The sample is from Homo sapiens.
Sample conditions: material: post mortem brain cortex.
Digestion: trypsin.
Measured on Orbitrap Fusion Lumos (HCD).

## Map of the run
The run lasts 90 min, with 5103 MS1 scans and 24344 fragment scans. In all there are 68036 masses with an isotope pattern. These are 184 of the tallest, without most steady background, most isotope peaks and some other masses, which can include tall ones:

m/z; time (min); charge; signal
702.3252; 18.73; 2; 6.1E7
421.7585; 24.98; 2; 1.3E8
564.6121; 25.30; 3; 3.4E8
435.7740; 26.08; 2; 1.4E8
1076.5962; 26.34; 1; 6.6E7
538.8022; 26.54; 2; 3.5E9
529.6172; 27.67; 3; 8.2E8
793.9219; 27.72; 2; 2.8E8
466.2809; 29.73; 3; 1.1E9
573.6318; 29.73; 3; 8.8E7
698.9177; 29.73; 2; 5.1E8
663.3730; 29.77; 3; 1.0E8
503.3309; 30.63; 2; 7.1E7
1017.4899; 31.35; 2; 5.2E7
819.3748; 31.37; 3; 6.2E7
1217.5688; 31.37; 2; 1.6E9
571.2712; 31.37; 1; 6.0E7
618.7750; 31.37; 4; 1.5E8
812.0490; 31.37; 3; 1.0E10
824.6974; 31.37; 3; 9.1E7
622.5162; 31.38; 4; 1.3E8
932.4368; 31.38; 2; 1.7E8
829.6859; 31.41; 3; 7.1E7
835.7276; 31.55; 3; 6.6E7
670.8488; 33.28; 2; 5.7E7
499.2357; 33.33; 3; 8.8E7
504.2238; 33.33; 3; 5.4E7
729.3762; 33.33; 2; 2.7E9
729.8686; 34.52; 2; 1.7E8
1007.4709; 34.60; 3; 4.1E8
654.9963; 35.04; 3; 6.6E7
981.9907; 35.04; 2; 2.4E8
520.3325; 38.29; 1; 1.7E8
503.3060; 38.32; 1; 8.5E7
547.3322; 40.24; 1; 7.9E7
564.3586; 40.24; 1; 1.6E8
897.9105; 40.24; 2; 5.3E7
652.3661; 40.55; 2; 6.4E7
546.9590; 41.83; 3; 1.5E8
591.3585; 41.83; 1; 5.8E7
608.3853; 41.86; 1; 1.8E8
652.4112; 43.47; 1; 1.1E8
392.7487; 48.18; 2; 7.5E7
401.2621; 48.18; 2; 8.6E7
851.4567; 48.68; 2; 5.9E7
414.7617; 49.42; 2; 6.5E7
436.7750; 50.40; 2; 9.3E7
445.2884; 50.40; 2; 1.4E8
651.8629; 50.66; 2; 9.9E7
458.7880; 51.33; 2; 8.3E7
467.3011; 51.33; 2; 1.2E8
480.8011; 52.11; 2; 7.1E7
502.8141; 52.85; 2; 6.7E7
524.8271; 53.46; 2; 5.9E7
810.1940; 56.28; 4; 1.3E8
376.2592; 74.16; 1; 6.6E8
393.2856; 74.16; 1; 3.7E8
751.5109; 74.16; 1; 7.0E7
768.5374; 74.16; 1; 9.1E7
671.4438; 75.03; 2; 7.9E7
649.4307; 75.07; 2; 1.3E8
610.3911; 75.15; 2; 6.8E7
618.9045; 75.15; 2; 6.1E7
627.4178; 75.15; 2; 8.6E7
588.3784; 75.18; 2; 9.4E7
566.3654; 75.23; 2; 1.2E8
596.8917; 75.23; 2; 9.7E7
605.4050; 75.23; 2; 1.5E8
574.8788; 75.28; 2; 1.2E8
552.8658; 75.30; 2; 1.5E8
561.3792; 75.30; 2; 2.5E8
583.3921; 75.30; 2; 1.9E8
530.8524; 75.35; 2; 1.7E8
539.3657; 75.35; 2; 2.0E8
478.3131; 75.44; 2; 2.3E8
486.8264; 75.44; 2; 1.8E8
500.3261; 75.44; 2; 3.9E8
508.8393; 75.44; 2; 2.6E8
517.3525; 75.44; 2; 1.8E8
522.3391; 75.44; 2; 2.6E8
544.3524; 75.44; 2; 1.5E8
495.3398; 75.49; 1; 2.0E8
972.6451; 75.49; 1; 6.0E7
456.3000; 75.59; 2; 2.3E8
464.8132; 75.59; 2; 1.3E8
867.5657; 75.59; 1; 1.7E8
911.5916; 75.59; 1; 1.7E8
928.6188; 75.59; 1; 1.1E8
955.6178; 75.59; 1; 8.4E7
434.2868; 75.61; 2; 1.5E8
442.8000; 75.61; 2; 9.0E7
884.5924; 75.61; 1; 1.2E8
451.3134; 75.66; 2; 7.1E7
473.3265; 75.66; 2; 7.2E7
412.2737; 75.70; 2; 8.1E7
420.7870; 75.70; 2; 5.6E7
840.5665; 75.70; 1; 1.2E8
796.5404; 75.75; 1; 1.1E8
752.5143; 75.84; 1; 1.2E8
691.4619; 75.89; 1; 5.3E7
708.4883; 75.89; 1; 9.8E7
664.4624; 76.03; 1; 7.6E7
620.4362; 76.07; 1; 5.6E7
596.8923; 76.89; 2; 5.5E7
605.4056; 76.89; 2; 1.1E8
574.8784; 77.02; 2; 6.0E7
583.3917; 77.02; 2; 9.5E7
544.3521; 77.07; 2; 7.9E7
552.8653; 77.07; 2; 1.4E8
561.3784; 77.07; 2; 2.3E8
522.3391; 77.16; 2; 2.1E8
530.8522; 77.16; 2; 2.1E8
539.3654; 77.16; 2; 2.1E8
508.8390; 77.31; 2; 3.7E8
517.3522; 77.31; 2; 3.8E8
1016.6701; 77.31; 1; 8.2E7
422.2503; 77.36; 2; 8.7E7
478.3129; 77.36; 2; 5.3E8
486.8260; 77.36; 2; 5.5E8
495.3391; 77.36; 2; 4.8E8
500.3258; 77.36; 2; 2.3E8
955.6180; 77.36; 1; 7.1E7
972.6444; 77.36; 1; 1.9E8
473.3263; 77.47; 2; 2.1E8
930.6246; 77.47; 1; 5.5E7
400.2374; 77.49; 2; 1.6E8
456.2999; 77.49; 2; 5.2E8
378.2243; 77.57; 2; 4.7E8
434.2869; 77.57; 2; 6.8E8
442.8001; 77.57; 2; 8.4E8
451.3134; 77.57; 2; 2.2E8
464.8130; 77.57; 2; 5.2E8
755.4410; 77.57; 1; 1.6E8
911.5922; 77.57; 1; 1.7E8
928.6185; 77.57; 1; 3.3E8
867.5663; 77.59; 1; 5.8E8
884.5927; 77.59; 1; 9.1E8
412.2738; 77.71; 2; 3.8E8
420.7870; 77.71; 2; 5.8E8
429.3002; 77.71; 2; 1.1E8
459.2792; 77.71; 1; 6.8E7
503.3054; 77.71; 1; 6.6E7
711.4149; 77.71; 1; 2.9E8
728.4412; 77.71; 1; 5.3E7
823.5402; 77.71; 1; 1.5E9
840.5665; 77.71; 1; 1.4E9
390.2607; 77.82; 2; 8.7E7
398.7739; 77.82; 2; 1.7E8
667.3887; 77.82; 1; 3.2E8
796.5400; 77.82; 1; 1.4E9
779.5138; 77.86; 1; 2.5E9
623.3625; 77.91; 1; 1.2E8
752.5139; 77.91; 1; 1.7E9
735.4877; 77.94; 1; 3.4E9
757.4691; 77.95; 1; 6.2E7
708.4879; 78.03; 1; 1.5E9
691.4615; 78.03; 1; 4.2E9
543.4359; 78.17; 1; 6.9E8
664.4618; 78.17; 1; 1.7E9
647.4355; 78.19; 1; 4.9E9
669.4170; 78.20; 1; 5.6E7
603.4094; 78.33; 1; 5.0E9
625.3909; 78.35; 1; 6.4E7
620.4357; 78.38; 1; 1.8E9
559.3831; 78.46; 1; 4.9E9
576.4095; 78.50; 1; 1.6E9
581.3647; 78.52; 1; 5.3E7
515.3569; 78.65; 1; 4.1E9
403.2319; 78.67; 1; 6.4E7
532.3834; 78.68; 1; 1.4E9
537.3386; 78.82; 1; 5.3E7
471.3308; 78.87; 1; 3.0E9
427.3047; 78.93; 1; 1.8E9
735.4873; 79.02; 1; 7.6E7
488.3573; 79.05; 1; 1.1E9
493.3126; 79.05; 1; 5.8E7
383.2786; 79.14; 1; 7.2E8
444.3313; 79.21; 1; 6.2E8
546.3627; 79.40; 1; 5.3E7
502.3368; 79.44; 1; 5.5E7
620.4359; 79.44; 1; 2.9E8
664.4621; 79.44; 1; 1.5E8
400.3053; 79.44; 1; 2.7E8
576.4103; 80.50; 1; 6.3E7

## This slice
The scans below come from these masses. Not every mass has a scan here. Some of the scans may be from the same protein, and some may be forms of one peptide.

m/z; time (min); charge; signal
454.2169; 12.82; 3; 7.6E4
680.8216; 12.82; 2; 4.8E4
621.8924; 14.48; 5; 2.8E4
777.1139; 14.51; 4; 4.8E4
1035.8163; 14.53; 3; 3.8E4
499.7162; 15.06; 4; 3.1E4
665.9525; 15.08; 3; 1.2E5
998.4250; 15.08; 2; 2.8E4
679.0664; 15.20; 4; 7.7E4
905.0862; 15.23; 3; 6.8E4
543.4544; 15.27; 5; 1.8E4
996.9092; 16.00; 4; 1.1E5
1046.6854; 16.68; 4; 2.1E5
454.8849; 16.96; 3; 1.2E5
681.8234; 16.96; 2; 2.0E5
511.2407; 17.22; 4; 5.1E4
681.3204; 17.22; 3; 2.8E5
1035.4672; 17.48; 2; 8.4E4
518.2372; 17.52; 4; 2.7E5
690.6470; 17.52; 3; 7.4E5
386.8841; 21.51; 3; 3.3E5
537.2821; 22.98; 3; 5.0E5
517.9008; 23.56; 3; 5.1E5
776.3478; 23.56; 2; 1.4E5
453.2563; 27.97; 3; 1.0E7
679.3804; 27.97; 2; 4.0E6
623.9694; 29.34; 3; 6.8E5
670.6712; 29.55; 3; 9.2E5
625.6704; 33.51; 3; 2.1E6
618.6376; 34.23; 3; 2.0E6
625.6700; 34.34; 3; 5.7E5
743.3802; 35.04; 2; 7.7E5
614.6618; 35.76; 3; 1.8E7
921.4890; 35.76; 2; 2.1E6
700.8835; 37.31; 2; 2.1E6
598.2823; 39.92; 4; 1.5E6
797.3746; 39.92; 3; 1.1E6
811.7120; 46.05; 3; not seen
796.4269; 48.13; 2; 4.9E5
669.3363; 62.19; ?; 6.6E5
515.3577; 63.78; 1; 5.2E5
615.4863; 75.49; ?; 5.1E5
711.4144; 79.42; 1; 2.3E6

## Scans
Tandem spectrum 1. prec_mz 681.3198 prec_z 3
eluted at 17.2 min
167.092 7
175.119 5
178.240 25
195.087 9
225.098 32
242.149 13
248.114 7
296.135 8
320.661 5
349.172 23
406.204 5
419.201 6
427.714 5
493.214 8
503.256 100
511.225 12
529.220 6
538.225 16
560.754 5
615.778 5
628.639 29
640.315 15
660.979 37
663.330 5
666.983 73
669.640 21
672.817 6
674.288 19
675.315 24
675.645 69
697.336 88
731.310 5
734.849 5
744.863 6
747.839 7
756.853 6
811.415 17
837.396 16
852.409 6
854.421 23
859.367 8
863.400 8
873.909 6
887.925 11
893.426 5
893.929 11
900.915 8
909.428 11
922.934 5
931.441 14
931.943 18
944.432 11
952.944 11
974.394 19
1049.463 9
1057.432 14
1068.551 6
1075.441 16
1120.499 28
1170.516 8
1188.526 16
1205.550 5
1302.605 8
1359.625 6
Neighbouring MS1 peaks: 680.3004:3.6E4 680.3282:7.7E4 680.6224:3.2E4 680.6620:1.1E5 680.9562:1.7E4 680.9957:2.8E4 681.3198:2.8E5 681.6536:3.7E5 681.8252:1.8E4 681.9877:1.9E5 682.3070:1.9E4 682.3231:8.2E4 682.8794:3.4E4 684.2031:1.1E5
First choice: HSASQYGQDTIR[Deamidated]GHPGSSR
How sure: 0.90
Other candidates: none
Source protein: Filaggrin (FLG, P20930)
Matched peaks: 167.092 internal-GH-CO; 175.119 y1; 195.087 internal-GH; 225.098 b2; 296.135 b3; 320.661 y6^2+; 349.172 y7^2+; 406.204 y4; 419.201 y8-NH3^2+; 427.714 y8^2+; 493.214 b5-H2O; 503.256 y5; 511.225 b5; 529.220 b10-H2O^2+; 538.225 b10^2+; 640.315 y6; 674.288 b6; 675.315 p-H2O^3+; 675.645 p-NH3^3+; 697.336 y7; 731.310 b7; 837.396 y8-NH3; 854.421 y8; 859.367 b8; 873.909 y16^2+; 900.915 y17-NH3^2+; 909.428 y17^2+; 944.432 y18-NH3^2+; 952.944 y18^2+; 974.394 b9; 1057.432 b10-H2O; 1068.551 y10; 1075.441 b10; 1170.516 b11-H2O; 1188.526 b11

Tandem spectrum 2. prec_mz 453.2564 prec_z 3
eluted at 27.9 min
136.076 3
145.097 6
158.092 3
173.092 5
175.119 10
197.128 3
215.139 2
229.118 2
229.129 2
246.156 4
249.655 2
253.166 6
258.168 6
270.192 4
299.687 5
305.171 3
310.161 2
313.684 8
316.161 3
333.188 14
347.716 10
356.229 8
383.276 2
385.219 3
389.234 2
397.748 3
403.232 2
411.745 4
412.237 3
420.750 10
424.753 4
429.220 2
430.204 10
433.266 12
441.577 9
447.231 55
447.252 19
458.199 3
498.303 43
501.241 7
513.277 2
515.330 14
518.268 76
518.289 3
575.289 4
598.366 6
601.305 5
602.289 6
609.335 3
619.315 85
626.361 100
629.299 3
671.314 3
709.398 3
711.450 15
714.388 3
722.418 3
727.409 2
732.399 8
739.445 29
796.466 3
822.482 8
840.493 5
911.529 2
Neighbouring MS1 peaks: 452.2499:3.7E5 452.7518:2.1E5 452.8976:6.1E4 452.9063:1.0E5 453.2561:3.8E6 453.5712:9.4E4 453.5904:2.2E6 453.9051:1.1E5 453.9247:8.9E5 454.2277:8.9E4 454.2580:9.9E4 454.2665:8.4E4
First choice: LRLDQLTANSAR
How sure: 0.99
Other candidates: none
Source protein: Glial fibrillary acidic protein (GFAP, P14136)
Matched peaks: 145.097 internal-TA-CO; 158.092 y1-NH3; 173.092 internal-TA; 175.119 y1; 197.128 internal-LT-H2O; 215.139 internal-LT; 229.118 internal-LD; 229.129 y2-NH3; 246.156 y2; 249.655 b4^2+; 253.166 b2-NH3; 270.192 b2; 305.171 b5-NH3^2+; 310.161 y6^2+; 313.684 b5^2+; 316.161 y3-NH3; 333.188 y3; 383.276 b3; 385.219 internal-RLD; 411.745 b7-H2O^2+; 412.237 b7-NH3^2+; 420.750 b7^2+; 429.220 y4-H2O; 430.204 y4-NH3; 447.231 y4; 447.252 p-H2O^3+; 498.303 b4; 501.241 y5-NH3; 513.277 internal-RLDQ; 518.268 y5; 598.366 a5; 601.305 y6-H2O; 602.289 y6-NH3; 609.335 b5-NH3; 619.315 y6; 626.361 b5; 711.450 a6; 714.388 y7-H2O; 722.418 b6-NH3; 732.399 y7; 739.445 b6; 822.482 b7-H2O; 840.493 b7; 911.529 b8

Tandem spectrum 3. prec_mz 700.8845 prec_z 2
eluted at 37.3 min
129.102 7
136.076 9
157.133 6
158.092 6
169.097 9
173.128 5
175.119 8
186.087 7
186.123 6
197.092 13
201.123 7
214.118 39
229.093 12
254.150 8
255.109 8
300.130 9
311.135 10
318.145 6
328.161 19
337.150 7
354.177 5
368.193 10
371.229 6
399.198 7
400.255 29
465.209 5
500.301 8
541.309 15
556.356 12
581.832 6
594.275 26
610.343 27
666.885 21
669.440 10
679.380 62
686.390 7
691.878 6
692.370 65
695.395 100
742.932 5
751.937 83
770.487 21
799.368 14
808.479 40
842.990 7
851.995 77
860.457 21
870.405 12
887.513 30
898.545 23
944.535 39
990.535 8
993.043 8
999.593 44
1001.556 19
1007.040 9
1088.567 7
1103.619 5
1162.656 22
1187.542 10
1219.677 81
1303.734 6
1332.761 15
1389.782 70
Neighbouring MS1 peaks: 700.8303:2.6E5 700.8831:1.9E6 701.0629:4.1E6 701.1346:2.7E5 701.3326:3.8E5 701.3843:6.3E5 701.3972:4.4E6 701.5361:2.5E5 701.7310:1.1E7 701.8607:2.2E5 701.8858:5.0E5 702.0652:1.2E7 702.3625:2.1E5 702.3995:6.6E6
First choice: no confident match

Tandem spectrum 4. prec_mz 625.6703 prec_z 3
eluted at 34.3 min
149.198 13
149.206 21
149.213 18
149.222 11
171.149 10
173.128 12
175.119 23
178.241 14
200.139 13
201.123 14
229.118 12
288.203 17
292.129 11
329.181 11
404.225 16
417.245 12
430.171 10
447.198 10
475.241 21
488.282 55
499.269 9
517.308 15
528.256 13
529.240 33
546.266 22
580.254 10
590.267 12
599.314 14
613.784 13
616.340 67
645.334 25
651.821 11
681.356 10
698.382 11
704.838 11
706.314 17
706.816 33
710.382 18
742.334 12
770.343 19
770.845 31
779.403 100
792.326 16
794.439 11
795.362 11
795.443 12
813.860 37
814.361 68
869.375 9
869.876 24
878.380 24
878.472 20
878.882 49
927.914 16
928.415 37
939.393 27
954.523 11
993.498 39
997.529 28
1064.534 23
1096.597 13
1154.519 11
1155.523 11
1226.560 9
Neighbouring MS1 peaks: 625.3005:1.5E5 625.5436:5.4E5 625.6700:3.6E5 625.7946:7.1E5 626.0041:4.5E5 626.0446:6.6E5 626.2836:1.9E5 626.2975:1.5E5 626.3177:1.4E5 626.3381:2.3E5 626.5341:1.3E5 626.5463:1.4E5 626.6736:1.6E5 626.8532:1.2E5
First choice: AKEPTK[Carbamyl]LADVYQAELR
How sure: 0.90
Other candidates: none
Source protein: Glial fibrillary acidic protein (GFAP, P14136)
Matched peaks: 175.119 y1; 200.139 b2; 288.203 y2; 329.181 b3; 417.245 y3; 488.282 y4; 499.269 b9^2+; 599.314 y5-NH3; 616.340 y5; 681.356 b6-NH3; 698.382 b6; 779.403 y6; 794.439 b7-NH3; 878.472 y7; 993.498 y8; 997.529 b9; 1064.534 y9; 1096.597 b10

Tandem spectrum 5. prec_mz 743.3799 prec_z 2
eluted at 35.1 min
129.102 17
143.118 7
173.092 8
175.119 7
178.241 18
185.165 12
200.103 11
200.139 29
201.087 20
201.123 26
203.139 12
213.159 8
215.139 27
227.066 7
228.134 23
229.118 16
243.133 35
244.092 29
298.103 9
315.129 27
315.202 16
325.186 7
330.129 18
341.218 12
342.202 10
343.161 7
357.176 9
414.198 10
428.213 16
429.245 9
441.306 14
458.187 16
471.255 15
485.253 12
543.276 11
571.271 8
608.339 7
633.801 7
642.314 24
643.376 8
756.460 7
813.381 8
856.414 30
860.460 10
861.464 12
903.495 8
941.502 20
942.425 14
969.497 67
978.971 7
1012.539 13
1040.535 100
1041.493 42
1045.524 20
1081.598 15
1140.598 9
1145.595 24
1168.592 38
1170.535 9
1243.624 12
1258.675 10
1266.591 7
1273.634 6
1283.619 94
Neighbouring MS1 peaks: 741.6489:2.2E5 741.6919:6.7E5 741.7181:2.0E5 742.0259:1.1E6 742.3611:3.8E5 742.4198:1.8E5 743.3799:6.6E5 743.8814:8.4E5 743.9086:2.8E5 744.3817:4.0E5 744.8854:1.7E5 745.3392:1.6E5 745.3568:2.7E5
First choice: LEVERDNLAQDLA
How sure: 0.99
Other candidates: none
Source protein: Glial fibrillary acidic protein (GFAP, P14136)
Matched peaks: 200.103 internal-AQ; 200.139 internal-NL-CO; 201.123 internal-EV-CO; 203.139 y2; 215.139 a2; 228.134 internal-NL; 229.118 internal-EV; 243.133 b2; 244.092 internal-QD; 315.129 internal-AQD; 342.202 b3; 343.161 internal-DNL; 357.176 internal-QDL; 414.198 internal-DNLA; 428.213 y4-H2O; 485.253 b8^2+; 633.801 b11-NH3^2+; 642.314 b11^2+; 856.414 b7; 941.502 a8; 969.497 b8; 1012.539 a9; 1040.535 b9; 1140.598 a10; 1168.592 b10; 1243.624 y11; 1266.591 b11-NH3; 1283.619 b11

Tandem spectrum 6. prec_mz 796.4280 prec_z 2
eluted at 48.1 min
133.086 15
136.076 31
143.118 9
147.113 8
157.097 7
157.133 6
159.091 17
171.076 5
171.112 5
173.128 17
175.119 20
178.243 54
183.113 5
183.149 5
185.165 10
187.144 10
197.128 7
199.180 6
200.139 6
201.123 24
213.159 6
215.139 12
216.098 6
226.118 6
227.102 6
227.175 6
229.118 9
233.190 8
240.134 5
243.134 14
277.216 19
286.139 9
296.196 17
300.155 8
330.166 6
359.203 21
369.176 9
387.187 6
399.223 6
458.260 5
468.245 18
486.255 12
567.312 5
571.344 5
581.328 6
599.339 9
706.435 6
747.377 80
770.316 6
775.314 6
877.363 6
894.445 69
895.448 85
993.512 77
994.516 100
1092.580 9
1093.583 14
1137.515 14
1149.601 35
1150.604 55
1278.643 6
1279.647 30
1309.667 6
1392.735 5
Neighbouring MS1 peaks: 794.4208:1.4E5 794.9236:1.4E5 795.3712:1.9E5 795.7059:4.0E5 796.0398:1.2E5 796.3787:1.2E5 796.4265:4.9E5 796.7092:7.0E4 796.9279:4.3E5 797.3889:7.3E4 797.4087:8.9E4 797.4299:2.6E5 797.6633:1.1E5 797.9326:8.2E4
First choice: LSLEGVVFPYQPSR
How sure: 0.99
Other candidates: none
Source protein: Hyaluronan and proteoglycan link protein 2 (HAPLN2, Q9GZV7)
Matched peaks: 136.076 imm. Y; 173.128 a2; 175.119 y1; 183.113 b2-H2O; 201.123 b2; 286.139 internal-EGV; 296.196 b3-H2O; 300.155 internal-LEG; 330.166 internal-SLE; 359.203 y3; 387.187 internal-SLEG; 399.223 internal-LEGV; 571.344 a6; 581.328 b6-H2O; 599.339 b6; 747.377 y6; 894.445 y7; 993.512 y8; 1092.580 y9; 1149.601 y10; 1278.643 y11

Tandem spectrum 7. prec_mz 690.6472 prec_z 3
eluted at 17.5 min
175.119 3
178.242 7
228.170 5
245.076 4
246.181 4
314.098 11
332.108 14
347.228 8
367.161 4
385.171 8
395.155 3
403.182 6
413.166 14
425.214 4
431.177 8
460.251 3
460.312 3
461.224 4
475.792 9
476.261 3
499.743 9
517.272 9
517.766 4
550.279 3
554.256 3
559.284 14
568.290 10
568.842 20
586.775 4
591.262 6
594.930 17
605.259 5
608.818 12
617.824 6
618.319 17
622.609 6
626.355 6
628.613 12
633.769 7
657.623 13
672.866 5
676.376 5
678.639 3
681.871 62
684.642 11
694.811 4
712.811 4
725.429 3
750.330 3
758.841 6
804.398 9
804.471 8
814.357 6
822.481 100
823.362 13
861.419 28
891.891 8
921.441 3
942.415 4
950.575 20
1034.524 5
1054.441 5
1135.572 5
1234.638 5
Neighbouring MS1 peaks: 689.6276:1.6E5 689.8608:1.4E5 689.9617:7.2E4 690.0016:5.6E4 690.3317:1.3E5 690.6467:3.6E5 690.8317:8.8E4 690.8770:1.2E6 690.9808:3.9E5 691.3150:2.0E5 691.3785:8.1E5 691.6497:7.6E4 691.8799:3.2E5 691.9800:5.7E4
First choice: VSTHEQSESSHGWTGPSTR
How sure: 0.99
Other candidates: none
Source protein: Filaggrin (FLG, P20930)
Matched peaks: 175.119 y1; 425.214 b4; 460.251 y4; 499.743 y9^2+; 517.272 y5; 554.256 b5; 586.775 y11^2+; 594.930 y16^3+; 605.259 b11^2+; 618.319 y6; 628.613 y17^3+; 633.769 b12^2+; 657.623 y18^3+; 684.642 p-H2O^3+; 694.811 y13^2+; 750.330 y14-NH3^2+; 758.841 y14^2+; 804.398 y7; 814.357 y15-H2O^2+; 823.362 y15^2+; 861.419 y8; 891.891 y16^2+; 942.415 y17^2+; 1054.441 b10-H2O

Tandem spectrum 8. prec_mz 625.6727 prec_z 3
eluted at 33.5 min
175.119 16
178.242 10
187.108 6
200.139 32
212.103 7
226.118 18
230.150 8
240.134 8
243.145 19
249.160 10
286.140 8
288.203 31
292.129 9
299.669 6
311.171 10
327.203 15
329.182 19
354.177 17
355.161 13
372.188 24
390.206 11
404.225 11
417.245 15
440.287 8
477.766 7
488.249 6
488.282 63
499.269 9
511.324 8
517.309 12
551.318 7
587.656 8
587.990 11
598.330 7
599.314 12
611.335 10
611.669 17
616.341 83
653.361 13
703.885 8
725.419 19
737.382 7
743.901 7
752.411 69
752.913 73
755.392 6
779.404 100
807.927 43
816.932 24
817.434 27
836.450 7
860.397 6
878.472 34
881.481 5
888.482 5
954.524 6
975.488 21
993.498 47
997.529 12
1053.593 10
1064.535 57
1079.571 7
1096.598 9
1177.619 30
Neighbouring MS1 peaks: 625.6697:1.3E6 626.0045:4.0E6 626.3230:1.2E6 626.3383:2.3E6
The same precursor as scan 4. A modification may sit on another residue here, which would move the fragments between the two sites. The peaks in common include that scan's y2, y3, y4, y5, y6, y7, y8 and y9.
First choice: [Carbamyl]-AKEPTKLADVYQAELR
How sure: 0.60
Other candidates: AK[Carbamyl]EPTKLADVYQAELR, 0.25
These differ only in where the modification sits.
Source protein: Glial fibrillary acidic protein (GFAP, P14136)
Matched peaks, taking the likeliest candidate: 175.119 y1; 226.118 b2-NH3; 230.150 internal-TK; 243.145 b2; 286.140 internal-ADV; 288.203 y2; 292.129 internal-YQ; 299.669 y5-H2O^2+; 327.203 internal-PTK; 354.177 b3-H2O; 355.161 b3-NH3; 372.188 b3; 390.206 y6^2+; 417.245 y3; 440.287 internal-PTKL; 488.249 y8-H2O^2+; 488.282 y4; 499.269 b9^2+; 511.324 internal-PTKLA; 587.656 y15^3+; 587.990 y15^3+ 13C; 598.330 y5-H2O; 599.314 y5-NH3; 616.341 y5; 653.361 y11^2+; 703.885 y12^2+; 743.901 y13-NH3^2+; 752.411 y13^2+; 752.913 y13^2+ 13C; 779.404 y6; 807.927 y14-H2O^2+; 816.932 y14^2+; 817.434 y14^2+ 13C; 878.472 y7; 975.488 y8-H2O; 993.498 y8; 997.529 b9; 1064.535 y9; 1079.571 b10-NH3; 1096.598 b10; 1177.619 y10

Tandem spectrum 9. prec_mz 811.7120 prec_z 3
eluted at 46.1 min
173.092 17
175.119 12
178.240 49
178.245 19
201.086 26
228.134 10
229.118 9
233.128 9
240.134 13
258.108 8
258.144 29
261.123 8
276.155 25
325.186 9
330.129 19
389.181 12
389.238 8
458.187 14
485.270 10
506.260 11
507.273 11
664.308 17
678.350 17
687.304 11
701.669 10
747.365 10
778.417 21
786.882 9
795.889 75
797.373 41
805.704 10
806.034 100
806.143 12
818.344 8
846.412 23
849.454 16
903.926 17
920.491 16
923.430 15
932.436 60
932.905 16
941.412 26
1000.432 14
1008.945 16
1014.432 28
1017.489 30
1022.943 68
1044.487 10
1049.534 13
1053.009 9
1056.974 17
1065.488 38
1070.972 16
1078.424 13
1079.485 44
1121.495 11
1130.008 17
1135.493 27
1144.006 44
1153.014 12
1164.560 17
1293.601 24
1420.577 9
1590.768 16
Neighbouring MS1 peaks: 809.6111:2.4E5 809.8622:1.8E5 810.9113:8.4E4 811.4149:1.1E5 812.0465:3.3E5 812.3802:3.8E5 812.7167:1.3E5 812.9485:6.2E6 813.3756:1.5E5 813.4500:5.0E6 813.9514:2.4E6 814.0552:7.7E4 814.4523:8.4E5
First choice: no confident match

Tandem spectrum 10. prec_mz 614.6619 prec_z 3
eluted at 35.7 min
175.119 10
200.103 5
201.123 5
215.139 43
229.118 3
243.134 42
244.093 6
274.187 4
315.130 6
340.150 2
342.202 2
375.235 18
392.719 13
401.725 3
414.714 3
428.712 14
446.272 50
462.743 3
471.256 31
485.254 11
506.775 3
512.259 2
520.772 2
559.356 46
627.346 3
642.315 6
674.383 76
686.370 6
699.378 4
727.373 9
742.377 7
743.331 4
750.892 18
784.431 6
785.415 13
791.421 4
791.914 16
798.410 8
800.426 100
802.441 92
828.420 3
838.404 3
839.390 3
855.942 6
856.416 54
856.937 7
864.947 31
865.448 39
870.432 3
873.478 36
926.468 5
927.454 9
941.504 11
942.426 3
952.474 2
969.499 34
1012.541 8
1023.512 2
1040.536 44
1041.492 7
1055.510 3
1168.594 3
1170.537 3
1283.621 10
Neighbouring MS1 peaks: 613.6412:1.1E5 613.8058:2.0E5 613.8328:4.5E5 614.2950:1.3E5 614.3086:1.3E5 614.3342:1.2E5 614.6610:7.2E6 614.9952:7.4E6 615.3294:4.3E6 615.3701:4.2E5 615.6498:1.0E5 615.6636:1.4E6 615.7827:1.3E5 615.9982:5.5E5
Relative to scan 5, this peptide measures about 356.22 Da heavier. Recurring here: scan 5's b3, b7, b8, b8^2+, b9, b10, b11 and b11^2+. Shifted by that mass: scan 5's y2 to 559.356 (y5 here).
First choice: LEVERDNLAQDLATVR
How sure: 0.99
Other candidates: none
Source protein: Glial fibrillary acidic protein (GFAP, P14136)
Matched peaks: 175.119 y1; 200.103 internal-AQ; 201.123 internal-TV; 215.139 a2; 229.118 internal-EV; 243.134 b2; 244.093 internal-QD; 274.187 y2; 315.130 internal-AQD; 342.202 b3; 375.235 y3; 392.719 y7-H2O^2+; 401.725 y7^2+; 428.712 b7^2+; 446.272 y4; 485.254 b8^2+; 512.259 b9-NH3^2+; 520.772 b9^2+; 559.356 y5; 627.346 b5; 642.315 b11^2+; 674.383 y6; 686.370 y12^2+; 742.377 b6; 750.892 y13^2+; 784.431 y7-H2O; 785.415 y7-NH3; 791.421 y14-H2O^2+; 791.914 y14-NH3^2+; 800.426 y14^2+; 802.441 y7; 828.420 a7; 838.404 b7-H2O; 839.390 b7-NH3; 855.942 y15-H2O^2+; 856.416 b7; 864.947 y15^2+; 865.448 y15^2+ 13C; 873.478 y8; 941.504 a8; 952.474 b8-NH3; 969.499 b8; 1012.541 a9; 1023.512 b9-NH3; 1040.536 b9; 1168.594 b10; 1283.621 b11

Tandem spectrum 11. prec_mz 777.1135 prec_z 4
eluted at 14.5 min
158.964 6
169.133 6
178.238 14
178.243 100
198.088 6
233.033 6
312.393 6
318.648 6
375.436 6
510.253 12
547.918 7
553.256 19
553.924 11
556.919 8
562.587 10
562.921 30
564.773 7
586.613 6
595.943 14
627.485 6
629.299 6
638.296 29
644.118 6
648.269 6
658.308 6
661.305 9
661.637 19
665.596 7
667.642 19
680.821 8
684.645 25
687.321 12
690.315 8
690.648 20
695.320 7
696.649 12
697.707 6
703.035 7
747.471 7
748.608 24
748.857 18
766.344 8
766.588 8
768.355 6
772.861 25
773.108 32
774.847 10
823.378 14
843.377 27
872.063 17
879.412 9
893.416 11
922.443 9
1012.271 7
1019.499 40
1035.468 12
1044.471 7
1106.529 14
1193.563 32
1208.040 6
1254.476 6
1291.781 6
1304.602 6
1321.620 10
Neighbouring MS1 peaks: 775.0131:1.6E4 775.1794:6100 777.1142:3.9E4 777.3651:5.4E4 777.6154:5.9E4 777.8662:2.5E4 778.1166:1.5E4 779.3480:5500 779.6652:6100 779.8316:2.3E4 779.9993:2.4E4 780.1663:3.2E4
First choice: DGSRHPGSSHRDTASHVQSSPVQSDSSTAK
How sure: 0.90
Other candidates: none
Source protein: Filaggrin (FLG, P20930)
Matched peaks: 510.253 y10^2+; 562.587 b16^3+; 638.296 b18^3+; 695.320 y7; 772.861 p-NH3^4+; 773.108 p-NH3^4+ 13C; 774.847 b15^2+; 823.378 y8; 843.377 b16^2+; 922.443 y9; 1019.499 y10; 1035.468 b20-NH3^2+; 1106.529 y11; 1193.563 y12; 1304.602 y13-NH3; 1321.620 y13

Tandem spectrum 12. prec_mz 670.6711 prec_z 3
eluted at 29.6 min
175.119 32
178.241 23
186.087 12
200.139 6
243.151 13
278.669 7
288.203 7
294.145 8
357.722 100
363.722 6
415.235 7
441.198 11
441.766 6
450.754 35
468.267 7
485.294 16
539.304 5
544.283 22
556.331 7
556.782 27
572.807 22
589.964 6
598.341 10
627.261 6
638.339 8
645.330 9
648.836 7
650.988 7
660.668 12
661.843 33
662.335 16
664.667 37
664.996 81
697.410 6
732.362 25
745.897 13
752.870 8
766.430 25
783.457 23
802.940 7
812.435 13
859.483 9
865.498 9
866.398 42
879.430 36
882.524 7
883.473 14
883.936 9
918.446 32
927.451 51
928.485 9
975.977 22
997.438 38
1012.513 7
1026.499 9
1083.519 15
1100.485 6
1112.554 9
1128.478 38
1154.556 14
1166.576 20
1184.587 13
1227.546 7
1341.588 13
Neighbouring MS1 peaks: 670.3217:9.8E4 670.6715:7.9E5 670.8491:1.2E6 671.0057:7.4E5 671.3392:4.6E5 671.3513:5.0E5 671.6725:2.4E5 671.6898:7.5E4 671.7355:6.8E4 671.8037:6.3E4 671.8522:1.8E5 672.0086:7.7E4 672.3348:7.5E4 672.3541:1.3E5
First choice: RSYVSSGEMMVGGLAPGRR
How sure: 0.99
Other candidates: none
Source protein: Glial fibrillary acidic protein (GFAP, P14136)
Matched peaks: 175.119 y1; 243.151 y4^2+; 278.669 y5^2+; 363.722 y7^2+; 441.766 y9^2+; 468.267 y4-NH3; 485.294 y4; 539.304 y5-NH3; 556.331 y5; 572.807 y11^2+; 664.667 p-H2O^3+; 664.996 p-NH3^3+; 752.870 y15^2+; 766.430 y8-NH3; 783.457 y8; 865.498 y9-NH3; 866.398 b8; 882.524 y9; 883.936 y17^2+; 918.446 b18^2+; 927.451 y18^2+; 997.438 b9; 1100.485 a10; 1128.478 b10; 1227.546 b11; 1341.588 b13

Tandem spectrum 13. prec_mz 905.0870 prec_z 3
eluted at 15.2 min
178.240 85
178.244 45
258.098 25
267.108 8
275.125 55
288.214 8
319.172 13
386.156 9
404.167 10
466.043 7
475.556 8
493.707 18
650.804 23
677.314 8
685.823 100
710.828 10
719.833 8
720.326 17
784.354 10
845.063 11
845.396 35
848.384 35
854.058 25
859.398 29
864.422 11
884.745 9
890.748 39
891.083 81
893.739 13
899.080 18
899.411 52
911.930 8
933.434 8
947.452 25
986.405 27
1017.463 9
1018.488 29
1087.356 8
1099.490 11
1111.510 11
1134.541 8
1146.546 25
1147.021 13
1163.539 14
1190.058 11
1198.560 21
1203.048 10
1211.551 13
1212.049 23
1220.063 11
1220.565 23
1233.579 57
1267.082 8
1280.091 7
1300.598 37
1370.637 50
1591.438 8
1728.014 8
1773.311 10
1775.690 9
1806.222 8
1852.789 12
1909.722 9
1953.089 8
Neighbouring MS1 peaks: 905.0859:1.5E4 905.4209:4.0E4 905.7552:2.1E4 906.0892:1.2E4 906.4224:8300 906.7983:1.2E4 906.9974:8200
First choice: HHEASTHADISR[Deamidated]HSQAVQGQSEGSR
How sure: 0.90
Other candidates: none
Source protein: Filaggrin (FLG, P20930)
Matched peaks: 267.108 internal-HE; 275.125 b2; 319.172 y3; 386.156 b3-H2O; 404.167 b3; 493.707 b9^2+; 677.314 y13-NH3^2+; 685.823 y13^2+; 720.326 y7; 784.354 b14^2+; 848.384 y8; 859.398 y24^3+; 864.422 y16^2+; 899.080 p-H2O^3+; 899.411 p-NH3^3+; 933.434 b17^2+; 947.452 y9; 986.405 b9; 1017.463 b19-NH3^2+; 1018.488 y10; 1099.490 b10; 1111.510 y21-NH3^2+; 1146.546 y11; 1147.021 y22-NH3^2+; 1211.551 y23-NH3^2+; 1212.049 y23-NH3^2+ 13C; 1220.063 y23^2+; 1220.565 y23^2+ 13C; 1233.579 y12; 1280.091 y24-NH3^2+; 1370.637 y13

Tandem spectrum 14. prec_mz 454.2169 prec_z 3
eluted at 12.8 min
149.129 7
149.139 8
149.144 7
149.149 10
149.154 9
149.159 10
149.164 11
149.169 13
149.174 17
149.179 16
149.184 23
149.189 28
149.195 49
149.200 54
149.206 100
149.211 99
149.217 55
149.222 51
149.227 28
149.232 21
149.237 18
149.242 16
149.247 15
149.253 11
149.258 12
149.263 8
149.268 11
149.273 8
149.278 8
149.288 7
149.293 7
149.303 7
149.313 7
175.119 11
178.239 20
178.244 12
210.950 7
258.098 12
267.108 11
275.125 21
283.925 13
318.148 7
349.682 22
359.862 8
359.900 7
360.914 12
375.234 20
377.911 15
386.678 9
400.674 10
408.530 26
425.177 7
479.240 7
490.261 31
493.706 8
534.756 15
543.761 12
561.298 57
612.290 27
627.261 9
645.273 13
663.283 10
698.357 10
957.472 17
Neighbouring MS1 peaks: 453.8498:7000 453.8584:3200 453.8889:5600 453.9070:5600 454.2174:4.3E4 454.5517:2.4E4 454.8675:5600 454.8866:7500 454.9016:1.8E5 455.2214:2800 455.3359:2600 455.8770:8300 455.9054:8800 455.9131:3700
Against scan 13, the neutral mass is about 1352.61 Da lighter. Recurring here: scan 13's b2 and b9^2+. Moved by the same mass, divided by the ion's charge: that scan's y23^2+ to 543.761 (y10^2+ here), y24^3+ to 408.530 (y11^3+ here).
First choice: HHEASTHADISR
How sure: 0.99
Other candidates: none
Source protein: Filaggrin (FLG, P20930)
Matched peaks: 175.119 y1; 275.125 b2; 349.682 y6^2+; 375.234 y3; 400.674 b7^2+; 408.530 y11^3+; 425.177 internal-HEAS; 479.240 y9^2+; 490.261 y4; 493.706 b9^2+; 534.756 y10-H2O^2+; 543.761 y10^2+; 561.298 y5; 612.290 y11^2+; 645.273 b6-H2O; 663.283 b6; 698.357 y6; 957.472 y9

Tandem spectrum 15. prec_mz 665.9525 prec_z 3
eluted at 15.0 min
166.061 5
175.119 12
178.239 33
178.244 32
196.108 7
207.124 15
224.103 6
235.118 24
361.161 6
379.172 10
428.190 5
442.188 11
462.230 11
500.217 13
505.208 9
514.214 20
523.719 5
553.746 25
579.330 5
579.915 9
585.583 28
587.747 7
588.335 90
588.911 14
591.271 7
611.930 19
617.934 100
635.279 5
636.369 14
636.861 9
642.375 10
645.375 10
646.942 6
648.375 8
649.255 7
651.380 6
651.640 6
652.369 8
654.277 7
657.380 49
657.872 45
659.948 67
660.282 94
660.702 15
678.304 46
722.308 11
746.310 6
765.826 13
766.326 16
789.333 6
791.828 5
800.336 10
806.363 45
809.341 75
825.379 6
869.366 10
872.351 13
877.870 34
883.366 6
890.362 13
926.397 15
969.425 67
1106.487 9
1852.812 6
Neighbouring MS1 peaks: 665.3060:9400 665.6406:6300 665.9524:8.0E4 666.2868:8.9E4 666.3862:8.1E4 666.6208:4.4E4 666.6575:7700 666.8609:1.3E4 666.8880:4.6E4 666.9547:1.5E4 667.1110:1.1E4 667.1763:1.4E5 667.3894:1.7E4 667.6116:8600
First choice: GSPHSSSSYHYQSEGTER
How sure: 0.99
Other candidates: none
Source protein: Filaggrin (FLG, P20930)
Matched peaks: 175.119 y1; 207.124 internal-PH-CO; 224.103 b3-H2O; 235.118 internal-PH; 361.161 b4-H2O; 379.172 b4; 462.230 y4; 505.208 b10-H2O^2+; 514.214 b10^2+; 553.746 y9^2+; 585.583 y15^3+; 591.271 y5; 617.934 y16^3+; 635.279 y10^2+; 646.942 y17^3+; 659.948 p-H2O^3+; 660.282 p-NH3^3+; 678.304 y6; 722.308 y12^2+; 765.826 y13^2+; 766.326 y13^2+ 13C; 789.333 y7-NH3; 800.336 y14-H2O^2+; 806.363 y7; 809.341 y14^2+; 872.351 b9-H2O; 877.870 y15^2+; 890.362 b9; 926.397 y16^2+; 969.425 y8; 1106.487 y9

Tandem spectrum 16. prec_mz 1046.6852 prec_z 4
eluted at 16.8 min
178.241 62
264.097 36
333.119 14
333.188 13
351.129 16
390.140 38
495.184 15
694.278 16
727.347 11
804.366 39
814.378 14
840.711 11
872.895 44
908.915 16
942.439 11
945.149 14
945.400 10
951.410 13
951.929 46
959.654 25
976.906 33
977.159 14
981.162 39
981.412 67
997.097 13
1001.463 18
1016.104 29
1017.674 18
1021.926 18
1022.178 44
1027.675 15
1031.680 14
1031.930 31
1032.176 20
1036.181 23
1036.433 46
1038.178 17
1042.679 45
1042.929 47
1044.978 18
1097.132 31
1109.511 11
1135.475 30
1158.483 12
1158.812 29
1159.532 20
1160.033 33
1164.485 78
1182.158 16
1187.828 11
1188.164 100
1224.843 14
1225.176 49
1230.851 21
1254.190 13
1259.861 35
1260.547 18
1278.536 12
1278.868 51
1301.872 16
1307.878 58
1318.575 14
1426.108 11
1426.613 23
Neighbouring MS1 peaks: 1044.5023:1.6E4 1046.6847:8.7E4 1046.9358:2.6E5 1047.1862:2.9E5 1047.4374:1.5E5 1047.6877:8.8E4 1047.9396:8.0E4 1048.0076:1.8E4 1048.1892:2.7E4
First choice: [Carbamyl]-GYSGSQASDNEGHSEDSDTQSVSAHGQAGSHQQSHQESAR
How sure: 0.40
Other candidates: none
Source protein: Filaggrin (FLG, P20930), if the peptide is right
Matched peaks: 264.097 b2; 333.119 b3-H2O; 333.188 y3; 351.129 b3; 390.140 b4-H2O; 495.184 b5; 694.278 b7; 727.347 y6; 804.366 y15^2+; 814.378 y7; 840.711 y24^3+; 872.895 y16^2+; 942.439 y8; 951.929 y18^2+; 1001.463 y19^2+; 1044.978 y20^2+; 1159.532 y22^2+; 1160.033 y22^2+ 13C; 1187.828 y34^3+; 1278.536 y37^3+; 1278.868 y37^3+ 13C; 1426.108 y27^2+; 1426.613 y27^2+ 13C

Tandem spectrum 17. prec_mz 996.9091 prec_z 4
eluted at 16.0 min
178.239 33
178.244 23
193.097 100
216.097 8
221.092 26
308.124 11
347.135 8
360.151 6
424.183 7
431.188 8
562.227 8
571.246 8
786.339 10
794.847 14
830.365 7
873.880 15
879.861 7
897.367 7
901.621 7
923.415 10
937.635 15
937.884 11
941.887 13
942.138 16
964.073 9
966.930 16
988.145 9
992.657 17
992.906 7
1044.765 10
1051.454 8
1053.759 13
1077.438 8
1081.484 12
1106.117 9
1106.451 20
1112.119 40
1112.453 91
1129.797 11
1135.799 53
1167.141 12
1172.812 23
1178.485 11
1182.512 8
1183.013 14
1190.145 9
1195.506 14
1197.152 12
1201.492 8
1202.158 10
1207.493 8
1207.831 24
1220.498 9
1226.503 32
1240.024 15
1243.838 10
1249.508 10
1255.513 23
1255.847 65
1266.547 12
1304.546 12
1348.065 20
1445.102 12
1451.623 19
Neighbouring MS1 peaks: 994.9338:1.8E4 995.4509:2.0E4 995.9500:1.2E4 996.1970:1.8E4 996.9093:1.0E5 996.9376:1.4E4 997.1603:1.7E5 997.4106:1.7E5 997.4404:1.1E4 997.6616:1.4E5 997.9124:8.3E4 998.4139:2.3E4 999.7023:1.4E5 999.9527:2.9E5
First choice: GYSGSQASDNEGHSEDSDTQSVSAHGQAGSHQQSHQESA
How sure: 0.99
Other candidates: none
Source protein: Filaggrin (FLG, P20930)
Matched peaks: 193.097 a2; 216.097 internal-SQ; 221.092 b2; 308.124 b3; 347.135 b4-H2O; 360.151 internal-SGSQ; 562.227 b6-H2O; 571.246 y5; 786.339 y7; 794.847 y15^2+; 830.365 y16^2+; 873.880 y17^2+; 897.367 y8-NH3; 923.415 y18^2+; 941.887 y37^4+; 942.138 y37^4+ 13C; 966.930 y19^2+; 992.657 p-NH3^4+; 992.906 p-NH3^4+ 13C; 1044.765 y30^3+; 1051.454 y9; 1081.484 y21^2+; 1112.119 y32^3+; 1112.453 y32^3+ 13C; 1135.799 y33^3+; 1178.485 y34^3+; 1182.512 y23^2+; 1183.013 y23^2+ 13C; 1195.506 y11; 1207.493 y35^3+; 1207.831 y35^3+ 13C; 1226.503 y36^3+; 1240.024 y24^2+; 1249.508 y12-NH3; 1255.513 y37^3+; 1255.847 y37^3+ 13C; 1266.547 y12; 1304.546 y25^2+; 1348.065 y26^2+; 1445.102 y28^2+; 1451.623 y14

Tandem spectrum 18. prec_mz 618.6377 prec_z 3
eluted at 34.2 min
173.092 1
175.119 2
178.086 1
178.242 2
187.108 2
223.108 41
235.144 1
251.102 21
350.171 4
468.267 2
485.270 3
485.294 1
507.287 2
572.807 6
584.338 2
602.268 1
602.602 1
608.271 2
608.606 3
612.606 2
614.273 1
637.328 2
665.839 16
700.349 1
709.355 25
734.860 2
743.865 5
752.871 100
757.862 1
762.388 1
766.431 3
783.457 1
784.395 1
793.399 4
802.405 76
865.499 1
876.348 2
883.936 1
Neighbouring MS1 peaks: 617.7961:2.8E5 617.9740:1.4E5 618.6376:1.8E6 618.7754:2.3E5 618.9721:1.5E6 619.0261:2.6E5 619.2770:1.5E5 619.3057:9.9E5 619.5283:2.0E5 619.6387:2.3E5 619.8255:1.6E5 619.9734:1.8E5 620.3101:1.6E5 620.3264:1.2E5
Against scan 12, this peptide measures about 156.10 Da lighter. The peaks in common include that scan's y1, y4, y8, y11^2+, y15^2+ and y17^2+.
First choice: SYVSSGEMMVGGLAPGRR
How sure: 0.99
Other candidates: none
Source protein: Glial fibrillary acidic protein (GFAP, P14136)
Matched peaks: 175.119 y1; 187.108 internal-VS; 223.108 a2; 251.102 b2; 350.171 b3; 468.267 y4-NH3; 485.294 y4; 507.287 y10^2+; 572.807 y11^2+; 637.328 y12^2+; 665.839 y13^2+; 700.349 y14-H2O^2+; 709.355 y14^2+; 743.865 y15-H2O^2+; 752.871 y15^2+; 766.431 y8-NH3; 783.457 y8; 793.399 y16-H2O^2+; 802.405 y16^2+; 865.499 y9-NH3; 883.936 y17^2+

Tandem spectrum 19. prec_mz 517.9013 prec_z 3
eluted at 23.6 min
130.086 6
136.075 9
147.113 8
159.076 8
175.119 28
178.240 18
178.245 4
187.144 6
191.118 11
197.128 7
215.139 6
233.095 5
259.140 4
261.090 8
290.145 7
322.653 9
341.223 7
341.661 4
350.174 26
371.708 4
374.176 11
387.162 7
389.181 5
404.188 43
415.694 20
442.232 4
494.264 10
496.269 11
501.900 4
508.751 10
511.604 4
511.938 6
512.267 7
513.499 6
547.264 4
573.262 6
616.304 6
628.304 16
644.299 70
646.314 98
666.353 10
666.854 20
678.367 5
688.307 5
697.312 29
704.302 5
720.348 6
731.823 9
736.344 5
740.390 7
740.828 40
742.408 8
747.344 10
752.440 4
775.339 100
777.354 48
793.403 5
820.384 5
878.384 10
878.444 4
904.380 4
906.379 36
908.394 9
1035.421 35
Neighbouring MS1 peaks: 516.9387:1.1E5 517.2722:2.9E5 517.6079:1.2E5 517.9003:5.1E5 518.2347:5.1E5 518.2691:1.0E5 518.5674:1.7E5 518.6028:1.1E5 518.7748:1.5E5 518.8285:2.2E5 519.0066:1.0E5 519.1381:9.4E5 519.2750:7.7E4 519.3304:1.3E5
First choice: ASERAEMMELNDR
How sure: 0.99
Other candidates: none
Source protein: Glial fibrillary acidic protein (GFAP, P14136)
Matched peaks: 159.076 b2; 175.119 y1; 233.095 internal-EM-CO; 259.140 y4^2+; 261.090 internal-EM; 290.145 y2; 322.653 b6^2+; 374.176 internal-MEL; 387.162 y3-NH3; 389.181 y6^2+; 404.188 y3; 616.304 a6; 628.304 y5-H2O; 644.299 b6; 646.314 y5; 688.307 y11-H2O^2+; 697.312 y11^2+; 731.823 y12-H2O^2+; 740.828 y12^2+; 747.344 a7; 775.339 b7; 777.354 y6; 878.384 a8; 906.379 b8; 908.394 y7; 1035.421 b9

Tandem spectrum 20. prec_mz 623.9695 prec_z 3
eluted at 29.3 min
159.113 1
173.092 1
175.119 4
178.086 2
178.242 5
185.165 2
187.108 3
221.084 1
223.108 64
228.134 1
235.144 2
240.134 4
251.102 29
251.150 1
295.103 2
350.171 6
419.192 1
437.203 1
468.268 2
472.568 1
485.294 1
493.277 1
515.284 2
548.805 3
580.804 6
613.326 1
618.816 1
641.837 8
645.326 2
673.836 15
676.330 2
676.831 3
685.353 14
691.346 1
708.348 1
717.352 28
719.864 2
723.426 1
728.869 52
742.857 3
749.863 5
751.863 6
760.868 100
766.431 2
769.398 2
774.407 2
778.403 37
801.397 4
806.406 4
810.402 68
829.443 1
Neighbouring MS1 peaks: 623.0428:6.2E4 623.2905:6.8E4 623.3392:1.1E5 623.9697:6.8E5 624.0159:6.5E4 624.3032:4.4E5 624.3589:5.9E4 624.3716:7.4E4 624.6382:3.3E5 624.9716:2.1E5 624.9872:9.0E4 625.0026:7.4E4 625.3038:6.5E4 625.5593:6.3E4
Compared with scan 18, the neutral mass is about 16.00 Da heavier. Shared peaks include that scan's b2, b3, y1 and y4. Shifted by that mass, divided by the ion's charge: that scan's y10^2+ to 515.284, y11^2+ to 580.804, y12^2+ to 645.326, y13^2+ to 673.836, y14^2+ to 717.352.
First choice: SYVSSGEMM[Oxidation]VGGLAPGRR
How sure: 0.90
Other candidates: SYVSSGEM[Oxidation]MVGGLAPGRR, 0.05
These differ only in where the modification sits.
Source protein: Glial fibrillary acidic protein (GFAP, P14136)
Matched peaks, taking the likeliest candidate: 159.113 internal-VS-CO; 175.119 y1; 187.108 internal-VS; 223.108 a2; 228.134 internal-GGL; 251.102 b2; 350.171 b3; 419.192 b4-H2O; 437.203 b4; 468.268 y4-NH3; 485.294 y4; 515.284 y10^2+; 548.805 y11-CH4SO^2+; 580.804 y11^2+; 613.326 y12-CH4SO^2+; 641.837 y13-CH4SO^2+; 645.326 y12^2+; 673.836 y13^2+; 685.353 y14-CH4SO^2+; 708.348 y14-H2O^2+; 717.352 y14^2+; 728.869 y15-CH4SO^2+; 751.863 y15-H2O^2+; 760.868 y15^2+; 766.431 y8-NH3; 778.403 y16-CH4SO^2+; 801.397 y16-H2O^2+; 810.402 y16^2+

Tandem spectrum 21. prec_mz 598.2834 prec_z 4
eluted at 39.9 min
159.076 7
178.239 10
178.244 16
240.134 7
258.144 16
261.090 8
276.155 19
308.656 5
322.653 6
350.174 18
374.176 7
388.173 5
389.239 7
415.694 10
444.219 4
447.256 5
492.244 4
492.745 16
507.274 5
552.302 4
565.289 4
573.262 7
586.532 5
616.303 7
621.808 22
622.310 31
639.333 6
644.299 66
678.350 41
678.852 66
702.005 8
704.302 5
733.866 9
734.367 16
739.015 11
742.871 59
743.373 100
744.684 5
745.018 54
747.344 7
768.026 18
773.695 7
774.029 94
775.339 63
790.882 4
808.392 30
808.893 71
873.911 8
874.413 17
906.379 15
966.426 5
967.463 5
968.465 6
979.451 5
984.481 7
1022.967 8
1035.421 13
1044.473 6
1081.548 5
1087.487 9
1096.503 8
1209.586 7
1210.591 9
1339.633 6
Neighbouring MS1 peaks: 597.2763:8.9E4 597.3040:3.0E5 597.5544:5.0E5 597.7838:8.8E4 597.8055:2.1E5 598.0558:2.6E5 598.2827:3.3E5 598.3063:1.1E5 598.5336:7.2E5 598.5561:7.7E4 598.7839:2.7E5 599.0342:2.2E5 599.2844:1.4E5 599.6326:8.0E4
Against scan 19, this peptide measures about 838.42 Da heavier. The peaks in common include scan 19's b2, b6, b6^2+, b7, b8 and b9. Shifted by that mass, divided by the ion's charge: scan 19's y4^2+ to 678.350 (y11^2+ here), y6^2+ to 808.392 (y13^2+ here).
First choice: ASERAEMMELNDRFASYIEK
How sure: 0.99
Other candidates: none
Source protein: Glial fibrillary acidic protein (GFAP, P14136)
Matched peaks: 159.076 b2; 258.144 y2-H2O; 261.090 internal-EM; 276.155 y2; 322.653 b6^2+; 374.176 internal-MEL; 388.173 b7^2+; 389.239 y3; 444.219 b4; 507.274 y8^2+; 552.302 y4; 616.303 a6; 621.808 y10^2+; 622.310 y5-NH3; 639.333 y5; 644.299 b6; 678.350 y11^2+; 678.852 y11^2+ 13C; 733.866 y12-H2O^2+; 734.367 y12-H2O^2+ 13C; 742.871 y12^2+; 743.373 y12^2+ 13C; 744.684 y18^3+; 747.344 a7; 773.695 y19^3+; 775.339 b7; 808.392 y13^2+; 873.911 y14^2+; 906.379 b8; 1035.421 b9

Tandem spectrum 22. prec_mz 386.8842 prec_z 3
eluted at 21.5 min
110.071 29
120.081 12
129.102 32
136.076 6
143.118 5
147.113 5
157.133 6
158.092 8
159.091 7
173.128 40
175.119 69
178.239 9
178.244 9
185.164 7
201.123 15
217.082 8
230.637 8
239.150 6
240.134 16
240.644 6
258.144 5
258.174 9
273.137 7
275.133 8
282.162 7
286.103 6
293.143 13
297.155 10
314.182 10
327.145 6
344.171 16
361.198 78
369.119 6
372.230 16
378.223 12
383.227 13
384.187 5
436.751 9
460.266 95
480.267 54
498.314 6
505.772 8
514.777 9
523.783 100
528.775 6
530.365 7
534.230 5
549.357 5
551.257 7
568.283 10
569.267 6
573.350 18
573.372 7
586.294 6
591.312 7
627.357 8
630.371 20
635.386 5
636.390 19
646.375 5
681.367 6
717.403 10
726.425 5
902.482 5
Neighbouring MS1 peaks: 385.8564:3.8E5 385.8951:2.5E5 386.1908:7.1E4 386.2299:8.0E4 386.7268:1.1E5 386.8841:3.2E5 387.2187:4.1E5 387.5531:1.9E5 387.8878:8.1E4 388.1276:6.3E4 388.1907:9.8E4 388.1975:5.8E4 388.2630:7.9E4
First choice: QKGQSGLVWR
How sure: 0.99
Other candidates: none
Source protein: Filaggrin (FLG, P20930)
Matched peaks: 120.081 b2-H2O^2+; 158.092 y1-NH3; 159.091 imm. W; 175.119 y1; 230.637 y3^2+; 239.150 b2-H2O; 240.134 b2-NH3; 258.144 internal-SGL; 297.155 b3-NH3; 314.182 b3; 344.171 y2-NH3; 361.198 y2; 460.266 y3; 568.283 b6-H2O; 569.267 b6-NH3; 573.350 y4; 586.294 b6; 630.371 y5; 681.367 b7-H2O; 717.403 y6; 902.482 y8

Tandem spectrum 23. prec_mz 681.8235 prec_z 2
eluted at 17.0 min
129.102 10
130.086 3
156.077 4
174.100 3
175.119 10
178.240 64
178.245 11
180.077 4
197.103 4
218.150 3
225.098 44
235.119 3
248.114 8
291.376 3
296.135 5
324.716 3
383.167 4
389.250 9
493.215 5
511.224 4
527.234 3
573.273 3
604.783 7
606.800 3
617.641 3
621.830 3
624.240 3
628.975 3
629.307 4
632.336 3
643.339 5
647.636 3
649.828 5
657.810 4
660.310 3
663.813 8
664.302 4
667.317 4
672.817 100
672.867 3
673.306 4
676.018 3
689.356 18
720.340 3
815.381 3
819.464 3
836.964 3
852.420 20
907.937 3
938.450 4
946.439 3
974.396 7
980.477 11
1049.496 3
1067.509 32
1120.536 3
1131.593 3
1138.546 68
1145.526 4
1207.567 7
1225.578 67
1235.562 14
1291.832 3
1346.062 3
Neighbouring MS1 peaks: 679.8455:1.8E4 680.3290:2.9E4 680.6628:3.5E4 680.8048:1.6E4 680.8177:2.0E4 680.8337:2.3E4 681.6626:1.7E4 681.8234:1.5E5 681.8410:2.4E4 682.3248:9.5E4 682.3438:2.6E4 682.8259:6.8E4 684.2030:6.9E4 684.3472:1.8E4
Relative to scan 1, this peptide measures about 679.31 Da lighter. The peaks in common include scan 1's b2, b3, b5, b9 and y1. Moved by the same mass: that scan's y10 to 389.250 (y3 here).
First choice: HSASQYGQDTIR
How sure: 0.99
Other candidates: none
Source protein: Filaggrin (FLG, P20930)
Matched peaks: 175.119 y1; 197.103 a2; 225.098 b2; 296.135 b3; 383.167 b4; 389.250 y3; 493.215 b5-H2O; 511.224 b5; 604.783 y11-NH3^2+; 632.336 y5; 672.817 p-H2O^2+; 673.306 p-NH3^2+; 689.356 y6; 852.420 y7; 974.396 b9; 980.477 y8; 1049.496 y9-H2O; 1067.509 y9; 1120.536 y10-H2O; 1138.546 y10; 1207.567 y11-H2O; 1225.578 y11

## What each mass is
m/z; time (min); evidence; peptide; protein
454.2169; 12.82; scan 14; HHEASTHADISR; FLG
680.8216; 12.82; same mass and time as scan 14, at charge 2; HHEASTHADISR; FLG
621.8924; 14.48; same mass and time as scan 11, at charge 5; DGSRHPGSSHRDTASHVQSSPVQSDSSTAK; FLG
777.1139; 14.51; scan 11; DGSRHPGSSHRDTASHVQSSPVQSDSSTAK; FLG
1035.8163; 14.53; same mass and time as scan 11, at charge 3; DGSRHPGSSHRDTASHVQSSPVQSDSSTAK; FLG
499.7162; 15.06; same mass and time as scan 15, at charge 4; GSPHSSSSYHYQSEGTER; FLG
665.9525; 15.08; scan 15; GSPHSSSSYHYQSEGTER; FLG
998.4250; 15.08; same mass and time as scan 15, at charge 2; GSPHSSSSYHYQSEGTER; FLG
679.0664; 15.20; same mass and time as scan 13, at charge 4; HHEASTHADISR[Deamidated]HSQAVQGQSEGSR; FLG
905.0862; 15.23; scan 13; HHEASTHADISR[Deamidated]HSQAVQGQSEGSR; FLG
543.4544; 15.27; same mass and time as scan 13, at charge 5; HHEASTHADISR[Deamidated]HSQAVQGQSEGSR; FLG
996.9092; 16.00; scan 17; GYSGSQASDNEGHSEDSDTQSVSAHGQAGSHQQSHQESA; FLG
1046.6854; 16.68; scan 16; [Carbamyl]-GYSGSQASDNEGHSEDSDTQSVSAHGQAGSHQQSHQESAR (only a guess); FLG, if the peptide is right
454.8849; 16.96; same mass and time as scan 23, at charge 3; HSASQYGQDTIR; FLG
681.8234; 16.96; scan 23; HSASQYGQDTIR; FLG
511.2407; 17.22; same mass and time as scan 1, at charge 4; HSASQYGQDTIR[Deamidated]GHPGSSR; FLG
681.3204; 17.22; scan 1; HSASQYGQDTIR[Deamidated]GHPGSSR; FLG
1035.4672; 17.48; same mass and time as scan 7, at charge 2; VSTHEQSESSHGWTGPSTR; FLG
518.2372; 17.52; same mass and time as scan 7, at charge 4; VSTHEQSESSHGWTGPSTR; FLG
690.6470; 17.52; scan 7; VSTHEQSESSHGWTGPSTR; FLG
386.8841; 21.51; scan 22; QKGQSGLVWR; FLG
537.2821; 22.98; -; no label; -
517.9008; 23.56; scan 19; ASERAEMMELNDR; GFAP
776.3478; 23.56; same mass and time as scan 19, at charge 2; ASERAEMMELNDR; GFAP
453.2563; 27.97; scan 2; LRLDQLTANSAR; GFAP
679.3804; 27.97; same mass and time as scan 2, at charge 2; LRLDQLTANSAR; GFAP
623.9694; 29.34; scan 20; SYVSSGEMM[Oxidation]VGGLAPGRR (site uncertain); GFAP
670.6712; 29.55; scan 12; RSYVSSGEMMVGGLAPGRR; GFAP
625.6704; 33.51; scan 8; [Carbamyl]-AKEPTKLADVYQAELR (site uncertain); GFAP
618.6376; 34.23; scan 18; SYVSSGEMMVGGLAPGRR; GFAP
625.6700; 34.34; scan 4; AKEPTK[Carbamyl]LADVYQAELR; GFAP
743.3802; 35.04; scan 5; LEVERDNLAQDLA; GFAP
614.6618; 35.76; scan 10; LEVERDNLAQDLATVR; GFAP
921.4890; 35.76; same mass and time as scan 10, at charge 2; LEVERDNLAQDLATVR; GFAP
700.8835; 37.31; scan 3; no label; -
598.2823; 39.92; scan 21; ASERAEMMELNDRFASYIEK; GFAP
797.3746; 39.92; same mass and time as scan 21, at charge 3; ASERAEMMELNDRFASYIEK; GFAP
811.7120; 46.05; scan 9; no label; -
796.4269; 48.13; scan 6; LSLEGVVFPYQPSR; HAPLN2
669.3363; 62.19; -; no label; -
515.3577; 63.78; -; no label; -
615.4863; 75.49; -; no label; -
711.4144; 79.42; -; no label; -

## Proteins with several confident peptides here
- Scans 1, 7, 11, 13, 14, 15, 17, 22 and 23: 9 peptides of Filaggrin (FLG, P20930). These scans cover residues 2686-2724, 2742-2760, 2858-2882, 3100-3118, 3897-3926 and 3948-3975 of its 4061 residues. Scan 16 may belong here too.
- Scans 2, 4, 5, 8, 10, 12, 18, 19, 20 and 21: 8 peptides of Glial fibrillary acidic protein (GFAP, P14136). These scans cover residues 12-30, 67-86, 106-121 and 125-152 of its 432 residues.